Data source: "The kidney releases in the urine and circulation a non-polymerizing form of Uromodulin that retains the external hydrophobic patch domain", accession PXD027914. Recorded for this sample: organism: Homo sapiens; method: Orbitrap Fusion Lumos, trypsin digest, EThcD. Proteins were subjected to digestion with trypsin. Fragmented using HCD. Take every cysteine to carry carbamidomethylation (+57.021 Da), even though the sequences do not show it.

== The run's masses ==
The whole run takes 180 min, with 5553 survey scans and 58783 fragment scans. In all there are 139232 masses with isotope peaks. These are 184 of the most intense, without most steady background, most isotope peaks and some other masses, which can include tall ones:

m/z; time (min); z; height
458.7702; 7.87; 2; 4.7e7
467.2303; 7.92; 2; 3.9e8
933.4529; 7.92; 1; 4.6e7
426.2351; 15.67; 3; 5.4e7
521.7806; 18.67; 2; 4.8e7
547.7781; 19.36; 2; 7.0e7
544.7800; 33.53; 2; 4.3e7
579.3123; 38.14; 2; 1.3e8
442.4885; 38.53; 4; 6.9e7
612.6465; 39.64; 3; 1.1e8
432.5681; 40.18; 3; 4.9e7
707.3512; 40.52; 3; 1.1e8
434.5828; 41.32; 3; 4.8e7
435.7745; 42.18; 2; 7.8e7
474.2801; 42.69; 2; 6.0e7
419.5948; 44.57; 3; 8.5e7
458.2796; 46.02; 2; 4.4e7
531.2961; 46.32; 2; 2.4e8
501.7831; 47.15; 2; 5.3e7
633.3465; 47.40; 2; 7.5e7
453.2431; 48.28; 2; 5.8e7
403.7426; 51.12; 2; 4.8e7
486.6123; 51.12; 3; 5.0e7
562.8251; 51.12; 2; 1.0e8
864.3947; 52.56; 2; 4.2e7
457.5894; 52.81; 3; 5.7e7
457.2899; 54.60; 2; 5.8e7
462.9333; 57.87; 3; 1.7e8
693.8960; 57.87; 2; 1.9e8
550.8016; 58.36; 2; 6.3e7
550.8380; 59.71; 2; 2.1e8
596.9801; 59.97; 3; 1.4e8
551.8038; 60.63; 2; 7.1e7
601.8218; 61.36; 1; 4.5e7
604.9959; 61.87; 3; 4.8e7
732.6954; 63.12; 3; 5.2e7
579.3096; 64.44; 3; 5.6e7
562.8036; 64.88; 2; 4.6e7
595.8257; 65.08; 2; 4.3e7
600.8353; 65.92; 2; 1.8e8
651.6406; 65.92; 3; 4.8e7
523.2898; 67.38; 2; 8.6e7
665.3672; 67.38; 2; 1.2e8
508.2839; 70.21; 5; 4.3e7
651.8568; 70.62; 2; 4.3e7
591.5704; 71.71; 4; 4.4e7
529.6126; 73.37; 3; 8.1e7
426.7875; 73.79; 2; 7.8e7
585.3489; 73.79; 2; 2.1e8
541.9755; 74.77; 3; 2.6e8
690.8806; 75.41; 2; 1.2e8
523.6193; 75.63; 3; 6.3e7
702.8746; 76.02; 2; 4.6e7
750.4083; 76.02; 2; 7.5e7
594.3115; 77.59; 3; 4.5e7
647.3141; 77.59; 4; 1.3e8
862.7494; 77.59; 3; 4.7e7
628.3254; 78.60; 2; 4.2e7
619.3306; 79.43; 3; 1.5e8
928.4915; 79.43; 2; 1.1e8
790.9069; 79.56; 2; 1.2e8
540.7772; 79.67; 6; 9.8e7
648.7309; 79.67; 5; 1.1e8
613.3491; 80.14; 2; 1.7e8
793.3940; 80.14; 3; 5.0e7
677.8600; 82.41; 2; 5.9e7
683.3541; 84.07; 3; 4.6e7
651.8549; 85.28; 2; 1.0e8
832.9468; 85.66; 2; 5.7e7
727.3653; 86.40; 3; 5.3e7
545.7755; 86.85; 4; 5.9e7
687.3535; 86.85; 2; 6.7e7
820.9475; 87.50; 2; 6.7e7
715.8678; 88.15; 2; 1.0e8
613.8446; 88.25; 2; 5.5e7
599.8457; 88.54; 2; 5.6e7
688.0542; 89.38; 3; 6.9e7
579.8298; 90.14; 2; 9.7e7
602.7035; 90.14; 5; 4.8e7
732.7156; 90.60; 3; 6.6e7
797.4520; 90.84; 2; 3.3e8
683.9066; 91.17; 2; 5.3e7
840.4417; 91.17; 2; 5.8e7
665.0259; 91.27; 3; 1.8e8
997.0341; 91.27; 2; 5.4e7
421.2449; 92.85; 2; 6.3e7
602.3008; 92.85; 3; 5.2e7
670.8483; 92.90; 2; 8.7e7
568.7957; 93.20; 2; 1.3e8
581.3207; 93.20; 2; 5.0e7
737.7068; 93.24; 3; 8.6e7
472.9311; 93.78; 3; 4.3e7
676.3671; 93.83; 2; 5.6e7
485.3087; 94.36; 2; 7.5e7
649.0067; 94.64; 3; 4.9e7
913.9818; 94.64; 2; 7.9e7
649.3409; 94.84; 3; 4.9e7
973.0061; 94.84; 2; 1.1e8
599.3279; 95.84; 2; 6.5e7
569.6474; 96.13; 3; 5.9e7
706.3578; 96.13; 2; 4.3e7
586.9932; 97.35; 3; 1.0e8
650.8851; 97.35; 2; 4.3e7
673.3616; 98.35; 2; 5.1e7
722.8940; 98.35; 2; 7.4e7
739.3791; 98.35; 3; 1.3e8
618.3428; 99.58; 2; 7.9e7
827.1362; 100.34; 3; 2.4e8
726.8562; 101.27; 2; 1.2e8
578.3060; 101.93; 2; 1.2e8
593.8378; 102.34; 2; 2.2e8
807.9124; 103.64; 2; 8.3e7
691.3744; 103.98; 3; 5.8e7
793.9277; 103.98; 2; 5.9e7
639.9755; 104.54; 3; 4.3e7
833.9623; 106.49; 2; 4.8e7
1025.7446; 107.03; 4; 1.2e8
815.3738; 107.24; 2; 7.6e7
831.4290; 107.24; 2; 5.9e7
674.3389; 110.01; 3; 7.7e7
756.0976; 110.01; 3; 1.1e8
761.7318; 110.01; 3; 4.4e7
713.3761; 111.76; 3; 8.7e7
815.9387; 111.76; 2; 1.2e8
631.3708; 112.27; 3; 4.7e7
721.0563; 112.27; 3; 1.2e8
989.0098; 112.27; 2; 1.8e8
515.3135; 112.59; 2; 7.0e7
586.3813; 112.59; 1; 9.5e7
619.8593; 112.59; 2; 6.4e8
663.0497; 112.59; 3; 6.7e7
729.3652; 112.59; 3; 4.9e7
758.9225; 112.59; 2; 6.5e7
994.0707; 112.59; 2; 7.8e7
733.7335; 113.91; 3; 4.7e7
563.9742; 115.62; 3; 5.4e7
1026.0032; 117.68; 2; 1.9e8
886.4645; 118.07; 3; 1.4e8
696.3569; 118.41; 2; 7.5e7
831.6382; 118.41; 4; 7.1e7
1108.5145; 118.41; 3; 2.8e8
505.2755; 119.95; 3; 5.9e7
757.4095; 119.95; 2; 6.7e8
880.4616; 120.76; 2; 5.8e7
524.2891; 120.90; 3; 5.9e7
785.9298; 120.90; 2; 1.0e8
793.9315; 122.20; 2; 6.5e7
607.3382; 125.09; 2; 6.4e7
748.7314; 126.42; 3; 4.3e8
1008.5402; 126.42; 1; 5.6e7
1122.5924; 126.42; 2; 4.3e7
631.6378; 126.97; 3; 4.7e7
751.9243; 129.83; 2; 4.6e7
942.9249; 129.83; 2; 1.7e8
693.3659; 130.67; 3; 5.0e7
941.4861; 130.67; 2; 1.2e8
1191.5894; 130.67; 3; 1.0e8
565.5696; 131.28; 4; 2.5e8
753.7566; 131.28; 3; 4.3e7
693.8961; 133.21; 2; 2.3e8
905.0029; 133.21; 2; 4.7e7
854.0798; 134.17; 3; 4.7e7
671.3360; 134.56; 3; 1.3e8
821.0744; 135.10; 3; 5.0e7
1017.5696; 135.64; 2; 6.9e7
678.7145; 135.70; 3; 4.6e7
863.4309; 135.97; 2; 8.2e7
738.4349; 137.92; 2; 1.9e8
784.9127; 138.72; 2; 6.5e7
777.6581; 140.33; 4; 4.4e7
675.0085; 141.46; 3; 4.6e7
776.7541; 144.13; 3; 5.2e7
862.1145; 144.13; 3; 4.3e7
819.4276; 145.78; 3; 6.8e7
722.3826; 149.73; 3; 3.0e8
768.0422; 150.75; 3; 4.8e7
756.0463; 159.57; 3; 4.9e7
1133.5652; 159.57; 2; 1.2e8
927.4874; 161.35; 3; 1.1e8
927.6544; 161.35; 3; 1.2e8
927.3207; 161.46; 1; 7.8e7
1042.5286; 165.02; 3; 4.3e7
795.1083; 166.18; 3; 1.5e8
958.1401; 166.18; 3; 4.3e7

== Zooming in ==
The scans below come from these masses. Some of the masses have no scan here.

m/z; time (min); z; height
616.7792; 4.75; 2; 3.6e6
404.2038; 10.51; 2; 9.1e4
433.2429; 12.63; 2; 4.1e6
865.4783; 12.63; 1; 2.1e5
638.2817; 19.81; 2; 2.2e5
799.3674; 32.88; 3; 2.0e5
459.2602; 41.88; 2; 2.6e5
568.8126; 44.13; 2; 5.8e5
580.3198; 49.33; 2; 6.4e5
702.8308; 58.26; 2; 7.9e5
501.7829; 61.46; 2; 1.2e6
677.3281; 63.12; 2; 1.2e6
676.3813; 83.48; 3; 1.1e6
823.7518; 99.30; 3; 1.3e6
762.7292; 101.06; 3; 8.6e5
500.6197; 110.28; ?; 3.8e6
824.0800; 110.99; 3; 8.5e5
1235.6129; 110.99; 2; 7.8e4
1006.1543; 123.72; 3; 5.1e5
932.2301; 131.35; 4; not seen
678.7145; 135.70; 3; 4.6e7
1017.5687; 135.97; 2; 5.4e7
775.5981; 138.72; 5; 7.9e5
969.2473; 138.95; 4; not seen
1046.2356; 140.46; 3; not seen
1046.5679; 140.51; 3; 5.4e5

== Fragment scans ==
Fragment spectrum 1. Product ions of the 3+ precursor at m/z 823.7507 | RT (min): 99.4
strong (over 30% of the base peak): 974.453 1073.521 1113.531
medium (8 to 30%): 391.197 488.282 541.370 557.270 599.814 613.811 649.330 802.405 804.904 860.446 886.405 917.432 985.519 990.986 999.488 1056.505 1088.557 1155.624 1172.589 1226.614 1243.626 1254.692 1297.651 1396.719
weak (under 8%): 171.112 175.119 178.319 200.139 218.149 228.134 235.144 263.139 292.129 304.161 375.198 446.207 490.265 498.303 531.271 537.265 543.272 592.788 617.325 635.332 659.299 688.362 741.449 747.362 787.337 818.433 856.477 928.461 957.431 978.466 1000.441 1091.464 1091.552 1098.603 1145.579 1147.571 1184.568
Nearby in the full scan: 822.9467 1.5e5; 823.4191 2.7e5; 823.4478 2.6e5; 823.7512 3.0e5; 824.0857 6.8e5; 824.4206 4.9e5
Peak identities: y1 +R = 175.12, y2 +E = 304.16, y3 +A = 375.20, y4 +L = 488.28, y5 +E = 617.33, y6 +A = 688.36, y7 +N = 802.41, y8 +D = 917.43, y9 +G = 974.45, y10 +V = 1073.52, y10++ = 537.27, y11 +V = 1172.59, y12 +A = 1243.63, b3 +YLN = 391.20, b7 = 787.34, b8 +V = 886.41, b9 +I = 999.49, b10 +G = 1056.51, b11 +G = 1113.53, b11++ = 557.27, b12 +I = 1226.61, b12++ = 613.81, b13 +A = 1297.65, b13++ = 649.33, b14 +V = 1396.72, y9-NH3 = 957.43, internal IG = 171.11, internal LN-CO = 200.14, internal LN = 228.13
Peptide candidates:
1. YLNGHSDVIGGIAVVGDNAELAER - 99%
Another precursor seems to contribute: VYQVGIEDAEPLIAK/2 at m/z 822.95, with y2 = 218.15, b2 = 263.14, b4 = 490.27, y5 = 541.37, y7 = 741.45, y8 = 856.48, y9 = 985.52, y10 = 1098.60, y11 = 1155.62, y12 = 1254.69

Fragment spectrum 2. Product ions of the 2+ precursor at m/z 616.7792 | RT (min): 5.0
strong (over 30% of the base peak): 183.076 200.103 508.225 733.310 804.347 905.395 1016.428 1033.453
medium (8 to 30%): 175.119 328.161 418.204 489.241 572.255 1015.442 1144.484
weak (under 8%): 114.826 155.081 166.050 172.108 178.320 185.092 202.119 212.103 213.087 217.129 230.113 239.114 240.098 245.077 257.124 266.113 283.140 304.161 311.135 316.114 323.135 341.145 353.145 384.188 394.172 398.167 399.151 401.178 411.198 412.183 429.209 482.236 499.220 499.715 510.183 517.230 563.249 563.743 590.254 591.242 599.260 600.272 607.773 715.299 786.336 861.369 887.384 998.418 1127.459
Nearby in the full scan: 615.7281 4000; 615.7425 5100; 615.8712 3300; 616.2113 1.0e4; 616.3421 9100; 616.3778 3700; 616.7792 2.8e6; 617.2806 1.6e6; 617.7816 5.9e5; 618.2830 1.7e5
Peak identities: y1 +R = 175.12, y2 +E = 304.16, y3 +N = 418.20, y4 +A = 489.24, y6 +DE = 733.31, y7 +A = 804.35, y8 +T = 905.40, y9 +Q = 1033.45, y9++ = 517.23, b2 +AQ = 200.10, b3 +Q = 328.16, b4 +T = 429.21, y3-NH3 = 401.18, y5-H2O = 600.27, y6-H2O = 715.30, y7-H2O = 786.34, y8-H2O = 887.38, y9-H2O = 1015.44, y9-NH3 = 1016.43, y9-H2O++ = 508.23, y10-NH3 = 1144.48, y10-H2O++ = 572.26, b2-NH3 = 183.08, b3-NH3 = 311.14, b4-H2O = 411.20, b4-NH3 = 412.18, b5-H2O = 482.24, a2 = 172.11, precursor-H2O++ = 607.77, internal QT-CO = 202.12, internal QT-H2O = 212.10, internal QT = 230.11, internal DE = 245.08, internal QQ = 257.12, internal ADE = 316.11
Peptide candidates:
1. AQQTADEANER - 99%

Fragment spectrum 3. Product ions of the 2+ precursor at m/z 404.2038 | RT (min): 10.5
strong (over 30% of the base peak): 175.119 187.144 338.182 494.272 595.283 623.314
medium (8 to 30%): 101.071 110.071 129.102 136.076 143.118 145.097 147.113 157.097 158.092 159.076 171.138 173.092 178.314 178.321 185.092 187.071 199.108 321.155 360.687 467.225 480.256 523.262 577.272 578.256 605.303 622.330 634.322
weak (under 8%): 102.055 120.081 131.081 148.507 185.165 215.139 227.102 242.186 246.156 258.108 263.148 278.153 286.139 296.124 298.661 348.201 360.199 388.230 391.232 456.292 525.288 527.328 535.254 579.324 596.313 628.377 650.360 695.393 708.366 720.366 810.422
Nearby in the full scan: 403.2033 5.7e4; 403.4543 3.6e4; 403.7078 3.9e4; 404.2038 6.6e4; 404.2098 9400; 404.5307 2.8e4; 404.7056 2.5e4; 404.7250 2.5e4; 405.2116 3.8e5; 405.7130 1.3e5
Peak identities: y1 +R = 175.12, y2 +Y = 338.18, y4 +GV = 494.27, y5 +E = 623.31, y6 +P = 720.37, y6++ = 360.69, b2 +SP = 185.09, y1-NH3 = 158.09, y2-NH3 = 321.16, y5-H2O = 605.30, b3-H2O = 296.12, a2 = 157.10, a3 = 286.14, Imm-E = 102.06, Imm-Y = 136.08
Peptide candidates:
1. SPEGVYR - 99%

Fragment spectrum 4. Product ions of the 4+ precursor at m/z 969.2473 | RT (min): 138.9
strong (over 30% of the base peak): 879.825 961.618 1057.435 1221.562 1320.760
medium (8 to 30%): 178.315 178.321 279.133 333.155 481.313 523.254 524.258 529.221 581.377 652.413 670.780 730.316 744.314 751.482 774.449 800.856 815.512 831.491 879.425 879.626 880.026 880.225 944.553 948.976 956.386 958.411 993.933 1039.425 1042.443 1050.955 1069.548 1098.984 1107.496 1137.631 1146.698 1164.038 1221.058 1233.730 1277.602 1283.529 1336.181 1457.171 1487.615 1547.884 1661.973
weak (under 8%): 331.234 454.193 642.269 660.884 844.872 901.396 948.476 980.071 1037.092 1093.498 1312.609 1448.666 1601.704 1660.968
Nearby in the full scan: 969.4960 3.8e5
Peak identities: y3 +ALK = 331.23, y5 +HL = 581.38, y6 +A = 652.41, y7 +V = 751.48, y9 +PI = 961.62, y9++ = 481.31, y11 +GQ = 1146.70, y12 +S = 1233.73, y13 +S = 1320.76, y13++ = 660.88, y16 +GGI = 1547.88, y16++ = 774.45, y17 +L = 1660.97, y20++ +GGI = 944.55, y21++ +A = 980.07, y22++ +N = 1037.09, y24++ +SN = 1137.63, b8 = 956.39, b9 +T = 1057.44, b9++ = 529.22, b11 +PE = 1283.53, b11++ = 642.27, b12++ +G = 670.78, b13 +F = 1487.62, b13++ = 744.31, b14++ +L = 800.86, b16++ +SN = 901.40, b17++ +N = 958.41, b18++ +A = 993.93, b20++ +GG = 1050.96, b21++ +I = 1107.50, b22++ +L = 1164.04, b24++ +GG = 1221.06, b25++ +I = 1277.60, b29++ = 1457.17, b9-H2O = 1039.43, b20-NH3++ = 1042.44, b21-NH3++ = 1098.98, b26-NH3++ = 1312.61, b29-NH3++ = 1448.67, internal TEHR = 524.26, b24++ M+1 = 1221.56, y17 M+1 = 1661.97
Peptide candidates:
1. GTEHRDEMTPEGFLSNNAGGILGGISSGQPIVAHLALK - 99%

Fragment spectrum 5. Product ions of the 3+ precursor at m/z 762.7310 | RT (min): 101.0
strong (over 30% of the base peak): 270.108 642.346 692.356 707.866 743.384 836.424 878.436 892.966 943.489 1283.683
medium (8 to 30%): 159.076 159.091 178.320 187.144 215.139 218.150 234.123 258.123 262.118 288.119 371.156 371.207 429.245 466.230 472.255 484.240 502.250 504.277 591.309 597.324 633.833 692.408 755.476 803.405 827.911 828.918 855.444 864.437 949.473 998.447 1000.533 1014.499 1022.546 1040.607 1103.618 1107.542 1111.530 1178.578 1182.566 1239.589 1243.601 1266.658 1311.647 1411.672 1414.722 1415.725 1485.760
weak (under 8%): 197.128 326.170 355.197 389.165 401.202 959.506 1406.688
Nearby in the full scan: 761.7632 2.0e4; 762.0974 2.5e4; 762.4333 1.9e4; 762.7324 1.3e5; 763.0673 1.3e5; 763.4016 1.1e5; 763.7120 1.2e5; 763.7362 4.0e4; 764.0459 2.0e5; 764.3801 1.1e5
Peak identities: y2 +AK = 218.15, y4 +PN = 429.25, y7 +PYN = 803.41, y8 +R = 959.51, y11 +PVQ = 1283.68, y11++ = 642.35, y12 +M = 1414.72, y12++ = 707.87, y13 +A = 1485.76, y13++ = 743.38, y14++ +W = 836.42, y15++ +L = 892.97, y16++ +T = 943.49, b2 +GT = 159.08, b3 +E = 288.12, b4 +I = 401.20, b5 +T = 502.25, y11-NH3 = 1266.66, y11-NH3++ = 633.83, y14-NH3++ = 827.91, b3-H2O = 270.11, b5-H2O = 484.24, b6-H2O = 597.32, internal IT-CO = 187.14, internal PV = 197.13, internal IT = 215.14, internal WA = 258.12, internal LWA = 371.21, internal WAM = 389.17, internal TLWA = 472.26, Imm-W = 159.09, y12 M+1 = 1415.73
Peptide candidates:
1. GTEITLWAMPVQRPYNPNAK - 99%

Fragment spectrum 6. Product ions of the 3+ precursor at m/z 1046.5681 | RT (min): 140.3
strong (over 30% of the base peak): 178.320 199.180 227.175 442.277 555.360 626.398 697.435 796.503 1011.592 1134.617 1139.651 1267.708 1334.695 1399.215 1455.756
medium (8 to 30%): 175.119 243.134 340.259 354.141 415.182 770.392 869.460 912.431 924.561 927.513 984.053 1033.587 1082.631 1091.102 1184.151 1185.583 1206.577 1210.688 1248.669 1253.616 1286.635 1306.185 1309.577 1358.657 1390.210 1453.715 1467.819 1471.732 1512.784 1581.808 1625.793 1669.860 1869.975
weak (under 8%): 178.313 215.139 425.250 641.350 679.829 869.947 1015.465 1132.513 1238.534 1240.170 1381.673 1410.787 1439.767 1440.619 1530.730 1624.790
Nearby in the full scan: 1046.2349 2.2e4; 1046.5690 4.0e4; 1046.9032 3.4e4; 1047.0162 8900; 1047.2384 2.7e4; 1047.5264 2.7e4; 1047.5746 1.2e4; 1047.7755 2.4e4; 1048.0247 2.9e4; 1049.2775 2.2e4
Peak identities: y1 +R = 175.12, y4 +PAV = 442.28, y5 +L = 555.36, y6 +A = 626.40, y7 +A = 697.44, y8 +V = 796.50, y9 +Q = 924.56, y10 +S = 1011.59, y11 +A = 1082.63, y12 +G = 1139.65, y13 +A = 1210.69, y14 +G = 1267.71, y16 +SI = 1467.82, y19++ +RTE = 927.51, y20++ +I = 984.05, y21++ +V = 1033.59, y22++ +D = 1091.10, y23++ +S = 1134.62, y24++ +V = 1184.15, y25++ +E = 1248.67, y26++ +D = 1306.19, y27++ +G = 1334.70, y28++ +E = 1399.22, y29++ +L = 1455.76, b2 +II = 227.18, b3 +L = 340.26, b6 +EGD = 641.35, b7 +E = 770.39, b8 +V = 869.46, b13 = 1439.77, b15 +TE = 1669.86, b17 +SI = 1869.98, y4-NH3 = 425.25, y25-NH3++ = 1240.17, y28-H2O++ = 1390.21, b16-H2O++ = 869.95, a2 = 199.18, internal LE-CO = 215.14, internal LE = 243.13, internal LEGD = 415.18
Peptide candidates:
1. IILEGDEVSDVIRTESIGAGASQVAALPAVR isolated at M+1 - 99%

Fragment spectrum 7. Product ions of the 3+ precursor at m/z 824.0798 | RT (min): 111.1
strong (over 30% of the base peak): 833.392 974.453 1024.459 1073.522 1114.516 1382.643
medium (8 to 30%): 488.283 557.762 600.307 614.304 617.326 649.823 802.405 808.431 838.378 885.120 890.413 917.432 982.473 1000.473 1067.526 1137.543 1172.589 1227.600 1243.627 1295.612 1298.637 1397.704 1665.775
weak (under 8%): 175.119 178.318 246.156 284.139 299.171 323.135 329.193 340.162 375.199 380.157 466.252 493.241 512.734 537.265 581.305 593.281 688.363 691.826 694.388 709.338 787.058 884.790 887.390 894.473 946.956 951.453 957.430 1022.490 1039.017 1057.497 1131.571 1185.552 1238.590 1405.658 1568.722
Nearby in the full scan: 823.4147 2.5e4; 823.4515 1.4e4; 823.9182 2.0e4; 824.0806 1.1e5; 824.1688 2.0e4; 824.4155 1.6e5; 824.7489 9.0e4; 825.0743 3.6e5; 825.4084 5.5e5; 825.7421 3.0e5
Relative to scan 1, this peptide measures about 0.99 Da heavier. The peaks in common include scan 1's y6, y7, y8, y9, y10, y10++, y11 and y12. Shifted by that mass, divided by the ion's charge: that scan's b8 to 887.39, b9 to 1000.47, b10 to 1057.50, b11 to 1114.52, b11++ to 557.76.
Peak identities: y1 +R = 175.12, y3 +AE = 375.20, y4 +L = 488.28, y5 +E = 617.33, y6 +A = 688.36, y7 +N = 802.41, y8 +D = 917.43, y9 +G = 974.45, y10 +V = 1073.52, y10++ = 537.27, y11 +V = 1172.59, y12 +A = 1243.63, b8 = 887.39, b9 +I = 1000.47, b10 +G = 1057.50, b11 +G = 1114.52, b11++ = 557.76, b12 +I = 1227.60, b12++ = 614.30, b13 +A = 1298.64, b13++ = 649.82, b14 +V = 1397.70, y9-NH3 = 957.43, internal GGIA = 299.17
Peptide candidates:
1. YLN(deam)GHSDVIGGIAVVGDNAELAER - 85%

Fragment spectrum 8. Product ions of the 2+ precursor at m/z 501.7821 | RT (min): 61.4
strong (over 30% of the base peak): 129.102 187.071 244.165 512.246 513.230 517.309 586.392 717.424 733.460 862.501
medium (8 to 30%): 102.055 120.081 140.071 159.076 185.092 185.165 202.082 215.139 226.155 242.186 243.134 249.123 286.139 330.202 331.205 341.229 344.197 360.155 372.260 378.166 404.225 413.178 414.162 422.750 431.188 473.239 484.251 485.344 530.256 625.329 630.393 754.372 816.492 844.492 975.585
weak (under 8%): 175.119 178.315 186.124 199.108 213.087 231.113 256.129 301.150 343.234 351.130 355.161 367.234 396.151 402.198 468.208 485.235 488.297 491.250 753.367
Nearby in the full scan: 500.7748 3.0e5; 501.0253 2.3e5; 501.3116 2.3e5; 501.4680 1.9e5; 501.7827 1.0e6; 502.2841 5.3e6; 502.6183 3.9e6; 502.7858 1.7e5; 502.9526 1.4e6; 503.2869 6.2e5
Peak identities: y1 +R = 175.12, y3 +QT = 404.23, y4 +L = 517.31, y5 +L = 630.39, y6 +S = 717.42, y7 +V = 816.49, b2 +DA = 187.07, b3 +V = 286.14, b4-H2O = 355.16, a2 = 159.08
Peptide candidates:
1. DAVSLLQTR - 99%
Another precursor seems to contribute: QTSNVIEFTLKPK/3 at m/z 502.28, with y2 = 244.17, y3 = 372.26, b4 = 431.19, y4 = 485.34, b5 = 530.26, y5 = 586.39, y6 = 733.46, y7 = 862.50, y8 = 975.59

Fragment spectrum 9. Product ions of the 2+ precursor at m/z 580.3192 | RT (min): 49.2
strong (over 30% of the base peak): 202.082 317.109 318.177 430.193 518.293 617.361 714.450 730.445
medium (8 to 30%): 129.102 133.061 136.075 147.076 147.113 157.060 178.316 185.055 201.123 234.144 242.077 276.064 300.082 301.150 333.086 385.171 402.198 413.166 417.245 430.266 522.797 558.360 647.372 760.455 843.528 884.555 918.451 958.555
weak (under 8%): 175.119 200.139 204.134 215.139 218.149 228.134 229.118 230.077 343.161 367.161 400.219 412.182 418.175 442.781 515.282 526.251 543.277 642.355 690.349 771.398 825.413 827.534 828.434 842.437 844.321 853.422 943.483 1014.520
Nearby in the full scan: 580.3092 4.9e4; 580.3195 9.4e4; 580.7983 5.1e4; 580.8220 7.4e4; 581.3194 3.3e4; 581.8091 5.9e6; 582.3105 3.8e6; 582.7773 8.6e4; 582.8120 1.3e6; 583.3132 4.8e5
Peak identities: y1 +K = 147.11, y2 +G = 204.13, y3 +N = 318.18, y4 +V = 417.25, y5 +T = 518.29, y6 +V = 617.36, y7 +I = 730.45, y8 +L = 843.53, y9 +D = 958.56, b2 +SN = 202.08, b3 +D = 317.11, b4 +L = 430.19, b5 +I = 543.28, y1-H2O = 129.10, y3-NH3 = 301.15, y4-NH3 = 400.22, b2-NH3 = 185.06, b3-NH3 = 300.08, b4-H2O = 412.18, b4-NH3 = 413.17, b5-NH3 = 526.25, a4 = 402.20, a5 = 515.28, internal VT = 201.12, internal DL = 229.12, internal ND = 230.08, internal NDL = 343.16
Peptide candidates:
1. SNDLIVTVNGK - 99%

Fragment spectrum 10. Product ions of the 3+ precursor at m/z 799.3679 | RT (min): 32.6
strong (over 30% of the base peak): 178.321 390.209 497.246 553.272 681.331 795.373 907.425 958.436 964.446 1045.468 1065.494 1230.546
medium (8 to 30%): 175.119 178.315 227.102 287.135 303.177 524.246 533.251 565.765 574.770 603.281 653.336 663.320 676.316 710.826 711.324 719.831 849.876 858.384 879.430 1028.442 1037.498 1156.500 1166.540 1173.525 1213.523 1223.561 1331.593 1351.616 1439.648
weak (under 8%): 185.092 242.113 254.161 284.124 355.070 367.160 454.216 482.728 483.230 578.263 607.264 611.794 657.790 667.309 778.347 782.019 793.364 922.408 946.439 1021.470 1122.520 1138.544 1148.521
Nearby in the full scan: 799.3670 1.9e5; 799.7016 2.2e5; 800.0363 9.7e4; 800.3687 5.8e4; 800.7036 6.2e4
Peak identities: none made
Peptide candidates: not identified

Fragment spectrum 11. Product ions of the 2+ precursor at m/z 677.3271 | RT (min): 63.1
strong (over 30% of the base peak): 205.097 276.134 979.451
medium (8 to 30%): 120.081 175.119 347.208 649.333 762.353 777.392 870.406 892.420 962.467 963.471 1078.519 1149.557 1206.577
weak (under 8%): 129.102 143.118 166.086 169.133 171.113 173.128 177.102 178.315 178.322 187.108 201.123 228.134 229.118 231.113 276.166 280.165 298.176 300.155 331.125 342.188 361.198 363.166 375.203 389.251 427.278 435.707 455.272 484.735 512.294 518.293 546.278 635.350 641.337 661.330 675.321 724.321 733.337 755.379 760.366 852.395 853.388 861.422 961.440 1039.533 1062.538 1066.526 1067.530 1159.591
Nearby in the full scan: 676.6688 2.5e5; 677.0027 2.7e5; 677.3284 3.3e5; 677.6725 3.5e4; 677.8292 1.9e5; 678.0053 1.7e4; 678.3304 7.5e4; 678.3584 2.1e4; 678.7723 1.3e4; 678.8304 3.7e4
Peak identities: y1 +R = 175.12, y2 +T = 276.17, y3 +I = 389.25, y4 +E = 518.29, y5 +M = 649.33, y6 +Q = 777.39, y7 +D = 892.42, y8 +S = 979.45, y9 +V = 1078.52, y10 +A = 1149.56, y11 +G = 1206.58, b2 +FG = 205.10, b3 +A = 276.13, b4 +V = 375.20, y6-NH3 = 760.37, y8-H2O = 961.44, a2 = 177.10, a4 = 347.21, internal AV-CO = 143.12, internal AV = 171.11, internal VS = 187.11, internal GAV = 228.13, internal SDQ = 331.13, Imm-F = 120.08
Peptide candidates:
1. FGAVSDQMEITR - 75%
2. FGAVSDQMELTR - 25%
Another precursor seems to contribute: RGQIGENDPVTVSENAWR/3 at m/z 676.67, with b3 = 342.19, y2 = 361.20, b4 = 455.27, b5 = 512.29, y4 = 546.28, b6 = 641.34, y5 = 675.32, b7 = 755.38, y6 = 762.35, y7 = 861.42, b8 = 870.41, y8 = 962.47, b10 = 1066.53

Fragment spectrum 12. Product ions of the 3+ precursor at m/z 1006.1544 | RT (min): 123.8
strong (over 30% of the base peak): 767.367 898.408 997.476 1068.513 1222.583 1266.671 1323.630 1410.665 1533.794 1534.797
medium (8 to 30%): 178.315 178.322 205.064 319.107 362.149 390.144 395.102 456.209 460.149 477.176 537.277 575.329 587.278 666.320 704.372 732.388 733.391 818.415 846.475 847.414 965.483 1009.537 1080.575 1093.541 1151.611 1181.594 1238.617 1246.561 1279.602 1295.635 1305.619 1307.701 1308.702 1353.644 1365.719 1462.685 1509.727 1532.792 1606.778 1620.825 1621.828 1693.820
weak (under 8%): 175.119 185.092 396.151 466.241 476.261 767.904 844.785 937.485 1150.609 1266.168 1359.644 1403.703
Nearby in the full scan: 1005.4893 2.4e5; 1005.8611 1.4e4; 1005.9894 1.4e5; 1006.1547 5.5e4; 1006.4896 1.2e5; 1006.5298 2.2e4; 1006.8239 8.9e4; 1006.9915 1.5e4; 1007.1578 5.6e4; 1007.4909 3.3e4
Peak identities: y1 +R = 175.12, y3 +YQ = 466.24, y4 +A = 537.28, y5 +E = 666.32, y6 +T = 767.37, y7 +M = 898.41, y8 +V = 997.48, y9 +A = 1068.51, y10 +L = 1181.59, y11 +G = 1238.62, y12 +D = 1353.64, y13 +G = 1410.67, y14 +V = 1509.73, y16 +PS = 1693.82, y16++ = 847.41, b4 = 476.26, b5 +V = 575.33, b6 +E = 704.37, b7 +N = 818.42, b8 +F = 965.48, b9 +Q = 1093.54, b10 +E = 1222.58, b11 +T = 1323.63, b14 +PSV = 1606.78, b11-H2O = 1305.62, a8 = 937.49, a11 = 1295.64, internal PS = 185.09, internal QETP = 456.21
Peptide candidates:
1. GRYVVENFQETPSVGDGLAVMTEAYQR - 99%
Another precursor seems to contribute: GM(ox)NASPEGVAAYLTENAGKL/2 at m/z 1004.99, with b2 = 205.06, b3 = 319.11, b4 = 390.14, b5 = 477.18, y7 = 732.39, y11 = 1150.61, y15 = 1532.79

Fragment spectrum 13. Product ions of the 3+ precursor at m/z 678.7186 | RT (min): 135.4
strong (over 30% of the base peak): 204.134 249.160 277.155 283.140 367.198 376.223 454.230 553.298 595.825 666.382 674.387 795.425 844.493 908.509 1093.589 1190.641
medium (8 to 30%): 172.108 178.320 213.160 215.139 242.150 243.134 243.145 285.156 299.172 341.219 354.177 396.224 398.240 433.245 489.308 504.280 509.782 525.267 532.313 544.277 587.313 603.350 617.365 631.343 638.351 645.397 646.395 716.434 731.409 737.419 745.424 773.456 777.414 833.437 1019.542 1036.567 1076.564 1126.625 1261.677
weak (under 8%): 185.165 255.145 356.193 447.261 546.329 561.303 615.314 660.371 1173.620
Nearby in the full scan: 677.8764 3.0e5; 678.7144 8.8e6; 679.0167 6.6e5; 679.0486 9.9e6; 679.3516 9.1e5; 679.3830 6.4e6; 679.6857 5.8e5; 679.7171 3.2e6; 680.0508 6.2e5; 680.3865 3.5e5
Peak identities: y2 +GK = 204.13, y3 +Y = 367.20, y4 +S = 454.23, y5 +V = 553.30, y6 +L = 666.38, y7 +E = 795.43, y8 +L = 908.51, y9 +Q = 1036.57, y10 +G = 1093.59, y11 +P = 1190.64, y11++ = 595.83, y12 +A = 1261.68, y12++ = 631.34, b2 +YL = 277.16, b3 +V = 376.22, b4 +L = 489.31, b5 +Q = 617.37, b6 +G = 674.39, b7 +V = 773.46, b8 +A = 844.49, b11 +PGQ = 1126.63, y7-H2O = 777.41, y9-NH3 = 1019.54, y9-H2O++ = 509.78, y10-NH3 = 1076.56, y11-NH3 = 1173.62, y11-NH3++ = 587.31, a2 = 249.16, a6 = 646.40, internal LV-CO = 185.17, internal LV = 213.16, internal LE-CO = 215.14, internal LQ = 242.15, internal LE = 243.13, internal PGQ = 283.14, internal QGV = 285.16, internal LQG = 299.17, internal VLQ = 341.22, internal APGQ = 354.18, internal QGVA = 356.19, internal PGQL = 396.22, internal VLQG = 398.24, internal PGQLE = 525.27, internal PGQLEL = 638.35
Peptide candidates:
1. YLVLQGVAPGQLELVSYGK - 90%

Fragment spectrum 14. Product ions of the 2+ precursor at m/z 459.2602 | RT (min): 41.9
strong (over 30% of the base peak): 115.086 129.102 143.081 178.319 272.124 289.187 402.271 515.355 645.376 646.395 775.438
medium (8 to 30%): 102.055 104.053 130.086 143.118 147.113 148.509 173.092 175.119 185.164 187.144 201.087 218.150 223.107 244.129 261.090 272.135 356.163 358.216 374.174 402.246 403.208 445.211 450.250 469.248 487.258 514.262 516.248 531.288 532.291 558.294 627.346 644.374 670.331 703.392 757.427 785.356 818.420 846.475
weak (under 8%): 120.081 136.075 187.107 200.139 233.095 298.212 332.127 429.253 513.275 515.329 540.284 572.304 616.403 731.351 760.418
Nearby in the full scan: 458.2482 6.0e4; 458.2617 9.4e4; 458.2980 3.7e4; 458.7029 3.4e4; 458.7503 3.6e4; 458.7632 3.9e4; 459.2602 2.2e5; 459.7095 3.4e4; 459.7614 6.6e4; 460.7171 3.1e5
Peak identities: y1 +K = 147.11, y2 +A = 218.15, y3 +A = 289.19, y4 +L = 402.27, y5 +L = 515.36, y6 +M = 646.40, y7 +E = 775.44, y8 +A = 846.48, b2 +AA = 143.08, b3 +E = 272.12, b5 +ML = 516.25, y1-H2O = 129.10, y1-NH3 = 130.09, y2-H2O = 200.14, y7-H2O = 757.43, a2 = 115.09, a3 = 244.13, precursor-H2O++ = 450.25, internal AE-CO = 173.09, internal AE = 201.09, internal EM-CO = 233.10, internal EM = 261.09, internal LLA = 298.21, internal AEM = 332.13, internal EML-H2O = 356.16, internal MLL = 358.22, internal EML = 374.17, internal MLLA = 429.25, internal AEML = 445.21, internal EMLL = 487.26, Imm-E = 102.06, Imm-M = 104.05
Peptide candidates:
1. AAEMLLAAK - 75%
2. AAEMILAAK - 25%

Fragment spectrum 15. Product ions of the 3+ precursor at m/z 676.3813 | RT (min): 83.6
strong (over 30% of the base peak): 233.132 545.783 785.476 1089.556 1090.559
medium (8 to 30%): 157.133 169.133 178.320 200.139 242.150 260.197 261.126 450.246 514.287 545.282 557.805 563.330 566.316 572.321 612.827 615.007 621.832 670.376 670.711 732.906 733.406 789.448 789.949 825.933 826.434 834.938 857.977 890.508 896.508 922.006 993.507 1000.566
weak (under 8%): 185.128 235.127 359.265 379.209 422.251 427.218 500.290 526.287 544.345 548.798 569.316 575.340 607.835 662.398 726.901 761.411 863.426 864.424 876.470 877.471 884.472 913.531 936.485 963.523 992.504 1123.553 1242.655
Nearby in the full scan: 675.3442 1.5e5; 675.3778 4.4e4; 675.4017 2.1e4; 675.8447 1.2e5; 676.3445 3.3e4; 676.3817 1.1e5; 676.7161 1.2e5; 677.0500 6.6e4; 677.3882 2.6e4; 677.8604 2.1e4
Peak identities: none made
Peptide candidates: none found

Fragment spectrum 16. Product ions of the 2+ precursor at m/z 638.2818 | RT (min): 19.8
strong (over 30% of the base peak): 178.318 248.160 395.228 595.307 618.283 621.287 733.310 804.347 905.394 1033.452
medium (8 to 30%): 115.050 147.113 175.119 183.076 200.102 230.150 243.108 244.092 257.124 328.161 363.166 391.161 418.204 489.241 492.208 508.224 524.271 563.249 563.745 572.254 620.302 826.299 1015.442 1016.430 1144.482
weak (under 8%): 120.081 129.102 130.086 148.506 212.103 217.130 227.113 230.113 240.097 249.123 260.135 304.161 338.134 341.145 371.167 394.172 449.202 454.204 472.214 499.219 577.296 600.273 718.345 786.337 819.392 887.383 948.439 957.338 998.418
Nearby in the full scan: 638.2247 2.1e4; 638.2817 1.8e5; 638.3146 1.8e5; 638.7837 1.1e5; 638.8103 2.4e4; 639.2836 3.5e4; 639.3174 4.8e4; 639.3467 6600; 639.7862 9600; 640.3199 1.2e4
Relative to scan 2, this peptide measures about 43.01 Da heavier. Shared peaks include scan 2's y1, y2, y3, y4, y6, y7, y8 and y9. Moved by the same mass: that scan's b2 to 243.11, b3 to 371.17, b4 to 472.21.
Peak identities: y1 +R = 175.12, y2 +E = 304.16, y3 +N = 418.20, y4 +A = 489.24, y5 +E = 618.28, y6 +D = 733.31, y7 +A = 804.35, y8 +T = 905.39, y9 +Q = 1033.45, b1 +(carb)-A = 115.05, b2 +Q = 243.11, b3 +Q = 371.17, b4 +T = 472.21, y5-H2O = 600.27, y7-H2O = 786.34, y8-H2O = 887.38, y9-H2O = 1015.44, y9-NH3 = 1016.43, y9-H2O++ = 508.22, y10-NH3 = 1144.48, y10-H2O++ = 572.25, b4-H2O = 454.20, internal QT-H2O = 212.10, internal QT = 230.11, internal NE = 244.09, internal QQ = 257.12
Peptide candidates:
1. (carb)-AQQTADEANER - 90%

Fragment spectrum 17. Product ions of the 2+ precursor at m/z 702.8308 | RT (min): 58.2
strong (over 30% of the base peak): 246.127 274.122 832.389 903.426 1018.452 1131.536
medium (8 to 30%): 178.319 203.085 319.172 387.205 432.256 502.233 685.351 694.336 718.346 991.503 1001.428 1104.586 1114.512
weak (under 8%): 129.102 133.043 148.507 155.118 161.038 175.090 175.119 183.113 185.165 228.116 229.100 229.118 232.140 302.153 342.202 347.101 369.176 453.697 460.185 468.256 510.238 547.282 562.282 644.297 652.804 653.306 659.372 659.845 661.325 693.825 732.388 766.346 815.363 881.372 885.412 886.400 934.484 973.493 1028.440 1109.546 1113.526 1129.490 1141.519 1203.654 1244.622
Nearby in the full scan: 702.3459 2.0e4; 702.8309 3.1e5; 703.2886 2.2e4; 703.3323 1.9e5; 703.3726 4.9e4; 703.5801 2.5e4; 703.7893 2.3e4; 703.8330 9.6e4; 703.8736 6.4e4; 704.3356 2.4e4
Peak identities: y1 +R = 175.12, y2 +G = 232.14, y3 +S = 319.17, y4 +L = 432.26, y5 +D = 547.28, y6 +N = 661.33, y7 +G = 718.35, y8 +N = 832.39, y9 +A = 903.43, y10 +D = 1018.45, y11 +L = 1131.54, y12 +L = 1244.62, b2 +CL = 274.12, b3 +L = 387.21, b4 +D = 502.23, y6-NH3 = 644.30, y8-NH3 = 815.36, y9-H2O = 885.41, y9-NH3 = 886.40, y10-NH3 = 1001.43, y11-H2O = 1113.53, y11-NH3 = 1114.51, a1 = 133.04, a2 = 246.13, precursor-H2O++ = 693.83, internal LD = 229.12, internal LLD = 342.20
Peptide candidates:
1. CLLDANGNDLSGR - 99%

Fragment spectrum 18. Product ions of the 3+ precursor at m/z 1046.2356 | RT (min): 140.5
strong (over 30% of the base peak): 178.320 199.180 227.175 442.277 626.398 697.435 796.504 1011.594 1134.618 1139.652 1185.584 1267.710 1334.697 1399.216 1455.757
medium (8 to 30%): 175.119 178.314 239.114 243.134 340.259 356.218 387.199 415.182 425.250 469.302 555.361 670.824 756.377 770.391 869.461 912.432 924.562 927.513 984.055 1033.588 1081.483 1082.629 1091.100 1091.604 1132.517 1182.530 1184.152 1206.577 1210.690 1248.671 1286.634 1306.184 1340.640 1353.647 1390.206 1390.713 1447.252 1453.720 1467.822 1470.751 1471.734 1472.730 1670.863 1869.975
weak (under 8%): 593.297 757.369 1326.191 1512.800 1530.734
Peak identities: y1 +R = 175.12, y4 +PAV = 442.28, y5 +L = 555.36, y6 +A = 626.40, y7 +A = 697.44, y8 +V = 796.50, y9 +Q = 924.56, y10 +S = 1011.59, y11 +A = 1082.63, y12 +G = 1139.65, y13 +A = 1210.69, y14 +G = 1267.71, y16 +SI = 1467.82, y19++ +RTE = 927.51, y20++ +I = 984.06, y21++ +V = 1033.59, y22++ +D = 1091.10, y23++ +S = 1134.62, y24++ +V = 1184.15, y25++ +E = 1248.67, y26++ +D = 1306.18, y27++ +G = 1334.70, y28++ +E = 1399.22, y29++ +L = 1455.76, b2 +II = 227.18, b3 +L = 340.26, b4 +E = 469.30, b7 +GDE = 770.39, b8 +V = 869.46, b17 = 1869.98, y4-NH3 = 425.25, y27-NH3++ = 1326.19, y28-H2O++ = 1390.21, y28-NH3++ = 1390.71, y29-NH3++ = 1447.25, a2 = 199.18, internal LE = 243.13, internal ILE = 356.22, internal RTE = 387.20, internal LEGD = 415.18, y22++ M+1 = 1091.60
Peptide candidates:
1. IILEGDEVSDVIRTESIGAGASQVAALPAVR - 99%

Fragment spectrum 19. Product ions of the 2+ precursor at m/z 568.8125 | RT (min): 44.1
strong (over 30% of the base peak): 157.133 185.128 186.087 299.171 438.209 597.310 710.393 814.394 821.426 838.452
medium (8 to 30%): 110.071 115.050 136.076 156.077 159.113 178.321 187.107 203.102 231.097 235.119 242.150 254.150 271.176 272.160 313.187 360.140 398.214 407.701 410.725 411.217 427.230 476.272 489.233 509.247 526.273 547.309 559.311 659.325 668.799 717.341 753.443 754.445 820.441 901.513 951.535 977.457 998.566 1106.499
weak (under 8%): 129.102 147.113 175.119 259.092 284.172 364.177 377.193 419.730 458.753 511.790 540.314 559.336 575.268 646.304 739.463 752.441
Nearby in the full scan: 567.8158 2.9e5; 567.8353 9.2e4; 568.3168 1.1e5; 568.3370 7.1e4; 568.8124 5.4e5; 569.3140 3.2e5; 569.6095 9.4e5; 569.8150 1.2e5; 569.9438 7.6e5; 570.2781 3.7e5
Peak identities: none made
Peptide candidates: no reliable match

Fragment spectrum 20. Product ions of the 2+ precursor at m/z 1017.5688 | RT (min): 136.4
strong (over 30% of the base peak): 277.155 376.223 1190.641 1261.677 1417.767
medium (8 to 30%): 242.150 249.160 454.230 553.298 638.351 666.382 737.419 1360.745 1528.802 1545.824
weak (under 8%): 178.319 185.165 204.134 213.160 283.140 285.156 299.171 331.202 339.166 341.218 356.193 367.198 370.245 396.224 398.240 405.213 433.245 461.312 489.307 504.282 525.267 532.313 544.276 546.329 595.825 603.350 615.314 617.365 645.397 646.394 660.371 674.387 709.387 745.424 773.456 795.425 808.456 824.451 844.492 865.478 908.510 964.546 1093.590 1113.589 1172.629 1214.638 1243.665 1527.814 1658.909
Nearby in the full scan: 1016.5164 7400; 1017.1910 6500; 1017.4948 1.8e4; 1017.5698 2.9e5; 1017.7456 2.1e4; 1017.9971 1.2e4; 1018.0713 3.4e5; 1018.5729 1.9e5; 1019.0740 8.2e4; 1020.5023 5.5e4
Same neutral mass as scan 13, in a different charge state. Shared peaks include scan 13's y5, y6, y7, y8, y10, y11, y11++ and y12.
Peak identities: y2 +GK = 204.13, y3 +Y = 367.20, y4 +S = 454.23, y5 +V = 553.30, y6 +L = 666.38, y7 +E = 795.43, y8 +L = 908.51, y10 +GQ = 1093.59, y11 +P = 1190.64, y11++ = 595.83, y12 +A = 1261.68, y13 +V = 1360.75, y14 +G = 1417.77, y14++ = 709.39, y15 +Q = 1545.82, y16 +L = 1658.91, b2 +YL = 277.16, b3 +V = 376.22, b4 +L = 489.31, b5 +Q = 617.37, b6 +G = 674.39, b7 +V = 773.46, b8 +A = 844.49, y11-H2O = 1172.63, y12-H2O = 1243.67, y15-H2O = 1527.81, y15-NH3 = 1528.80, a2 = 249.16, a4 = 461.31, a6 = 646.39, internal LV-CO = 185.17, internal LV = 213.16, internal LQ = 242.15, internal PGQ = 283.14, internal QGV = 285.16, internal LQG = 299.17, internal VLQ = 341.22, internal QGVA = 356.19, internal PGQL = 396.22, internal VLQG = 398.24, internal PGQLE = 525.27, internal PGQLEL = 638.35
Peptide candidates:
1. YLVLQGVAPGQLELVSYGK - 99%

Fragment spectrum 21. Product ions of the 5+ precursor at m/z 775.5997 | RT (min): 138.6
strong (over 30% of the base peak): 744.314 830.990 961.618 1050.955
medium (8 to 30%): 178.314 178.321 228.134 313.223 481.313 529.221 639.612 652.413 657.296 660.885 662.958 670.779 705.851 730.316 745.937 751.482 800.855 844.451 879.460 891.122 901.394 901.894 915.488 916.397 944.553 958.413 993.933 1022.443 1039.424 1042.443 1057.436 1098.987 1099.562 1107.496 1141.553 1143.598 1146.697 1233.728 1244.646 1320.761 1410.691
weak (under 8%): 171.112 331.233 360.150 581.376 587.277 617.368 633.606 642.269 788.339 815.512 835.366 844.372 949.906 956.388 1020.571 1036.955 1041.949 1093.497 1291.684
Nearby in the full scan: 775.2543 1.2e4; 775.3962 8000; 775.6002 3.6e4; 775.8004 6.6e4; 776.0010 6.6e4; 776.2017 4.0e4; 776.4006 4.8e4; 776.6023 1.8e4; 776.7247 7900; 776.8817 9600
The same neutral mass as scan 4, in a different charge state and at about the same time. The peaks in common include that scan's y7, y9, y9++, y11, y12, y13, y13++ and y20++.
Peak identities: y3 +ALK = 331.23, y5 +HL = 581.38, y6 +A = 652.41, y7 +V = 751.48, y9 +PI = 961.62, y9++ = 481.31, y11 +GQ = 1146.70, y12 +S = 1233.73, y12++ = 617.37, y13 +S = 1320.76, y13++ = 660.89, y15++ +GI = 745.94, y17++ +LG = 830.99, y20++ +GGI = 944.55, b8 = 956.39, b9 +T = 1057.44, b9++ = 529.22, b11++ +PE = 642.27, b12++ +G = 670.78, b13++ +F = 744.31, b14++ +L = 800.86, b15++ +S = 844.37, b16++ +N = 901.39, b17++ +N = 958.41, b18++ +A = 993.93, b18+++ = 662.96, b19++ +G = 1022.44, b20++ +G = 1050.96, b21++ +I = 1107.50, y3-H2O = 313.22, b9-H2O = 1039.42, b15-H2O++ = 835.37, b17-NH3++ = 949.91, b20-H2O++ = 1041.95, b20-NH3++ = 1042.44, b21-NH3++ = 1098.99, internal GI = 171.11, internal GGI = 228.13, internal SSGQ = 360.15, b16++ M+1 = 901.89
Peptide candidates:
1. GTEHRDEMTPEGFLSNNAGGILGGISSGQPIVAHLALK - 99%

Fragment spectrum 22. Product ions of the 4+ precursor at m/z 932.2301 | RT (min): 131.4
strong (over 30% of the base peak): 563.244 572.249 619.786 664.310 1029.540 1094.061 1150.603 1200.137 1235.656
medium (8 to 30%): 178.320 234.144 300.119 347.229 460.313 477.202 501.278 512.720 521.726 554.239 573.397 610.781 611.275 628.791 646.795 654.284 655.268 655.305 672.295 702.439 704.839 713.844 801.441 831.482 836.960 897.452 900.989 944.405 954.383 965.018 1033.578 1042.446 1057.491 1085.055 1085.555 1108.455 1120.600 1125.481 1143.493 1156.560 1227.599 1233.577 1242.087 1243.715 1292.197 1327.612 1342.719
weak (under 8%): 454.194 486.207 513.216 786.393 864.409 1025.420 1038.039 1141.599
Peak identities: y2 +SK = 234.14, y3 +L = 347.23, y4 +L = 460.31, y5 +L = 573.40, y6 +E = 702.44, y7 +E = 831.48, b6 = 672.30, b9++ +PSD = 486.21, b10 +A = 1042.45, b10++ = 521.73, b11 +T = 1143.49, b11++ = 572.25, b12++ +L = 628.79, b13 +A = 1327.61, b13++ = 664.31, b14++ +V = 713.84, b6-H2O = 654.28, b6-NH3 = 655.27, b9-NH3 = 954.38, b9-H2O++ = 477.20, b10-NH3 = 1025.42, b10-H2O++ = 512.72, b10-NH3++ = 513.22, b11-H2O = 1125.48, b11-H2O++ = 563.24, b12-H2O++ = 619.79, b13-H2O++ = 655.31, b14-H2O++ = 704.84, internal DPS = 300.12
Peptide candidates:
1. QADKNDPSDATLAVIEEQQANRDPLTAEELLLSK isolated at M+3 - 85%

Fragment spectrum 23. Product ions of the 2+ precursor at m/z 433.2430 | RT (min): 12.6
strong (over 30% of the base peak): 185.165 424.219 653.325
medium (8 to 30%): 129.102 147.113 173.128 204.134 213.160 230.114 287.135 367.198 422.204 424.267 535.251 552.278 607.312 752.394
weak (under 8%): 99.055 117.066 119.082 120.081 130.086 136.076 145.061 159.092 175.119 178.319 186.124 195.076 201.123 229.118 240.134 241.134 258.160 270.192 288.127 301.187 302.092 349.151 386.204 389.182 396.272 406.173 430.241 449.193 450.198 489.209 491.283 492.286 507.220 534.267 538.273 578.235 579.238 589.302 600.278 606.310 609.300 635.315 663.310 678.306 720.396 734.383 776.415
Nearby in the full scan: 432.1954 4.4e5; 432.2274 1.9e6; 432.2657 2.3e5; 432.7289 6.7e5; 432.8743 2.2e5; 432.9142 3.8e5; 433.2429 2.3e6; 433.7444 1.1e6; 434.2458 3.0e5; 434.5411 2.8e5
Peak identities: y1 +K = 147.11, y2 +G = 204.13, y3 +Y = 367.20, y4 +G = 424.22, y5 +Q = 552.28, y6 +T = 653.33, y7 +V = 752.39, b2 +IV = 213.16, y1-H2O = 129.10, y1-NH3 = 130.09, y2-H2O = 186.12, y5-NH3 = 535.25, y6-H2O = 635.32, y7-H2O = 734.38, a2 = 185.17, internal VT-CO = 173.13, internal VT = 201.12, internal TQ = 230.11, internal TQG = 287.14, internal QGY = 349.15, internal VTQG = 386.20, internal QGYG = 406.17, internal TQGY = 450.20, Imm-Y = 136.08
Peptide candidates:
1. IVTQGYGK - 99%

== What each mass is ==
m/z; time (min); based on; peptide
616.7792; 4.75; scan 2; AQQTADEANER
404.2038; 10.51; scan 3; SPEGVYR
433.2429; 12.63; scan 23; IVTQGYGK
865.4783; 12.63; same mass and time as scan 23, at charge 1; IVTQGYGK
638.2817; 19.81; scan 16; (carb)-AQQTADEANER
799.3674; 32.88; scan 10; unassigned
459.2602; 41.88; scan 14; AAEMLLAAK (I or L uncertain)
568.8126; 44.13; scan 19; unassigned
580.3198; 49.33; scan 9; SNDLIVTVNGK
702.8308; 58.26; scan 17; CLLDANGNDLSGR
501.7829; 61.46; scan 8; DAVSLLQTR
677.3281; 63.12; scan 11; FGAVSDQMEITR (I or L uncertain)
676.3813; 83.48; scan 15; unassigned
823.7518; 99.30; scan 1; YLNGHSDVIGGIAVVGDNAELAER
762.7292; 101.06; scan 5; GTEITLWAMPVQRPYNPNAK
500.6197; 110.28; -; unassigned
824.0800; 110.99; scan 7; YLN(deam)GHSDVIGGIAVVGDNAELAER
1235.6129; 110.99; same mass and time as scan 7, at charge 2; YLN(deam)GHSDVIGGIAVVGDNAELAER
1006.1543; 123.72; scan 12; GRYVVENFQETPSVGDGLAVMTEAYQR
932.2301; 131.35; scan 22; QADKNDPSDATLAVIEEQQANRDPLTAEELLLSK isolated at M+3
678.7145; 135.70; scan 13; YLVLQGVAPGQLELVSYGK
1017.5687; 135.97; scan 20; YLVLQGVAPGQLELVSYGK
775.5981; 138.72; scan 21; GTEHRDEMTPEGFLSNNAGGILGGISSGQPIVAHLALK
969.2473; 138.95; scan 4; GTEHRDEMTPEGFLSNNAGGILGGISSGQPIVAHLALK
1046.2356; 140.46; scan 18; IILEGDEVSDVIRTESIGAGASQVAALPAVR
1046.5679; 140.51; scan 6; IILEGDEVSDVIRTESIGAGASQVAALPAVR isolated at M+1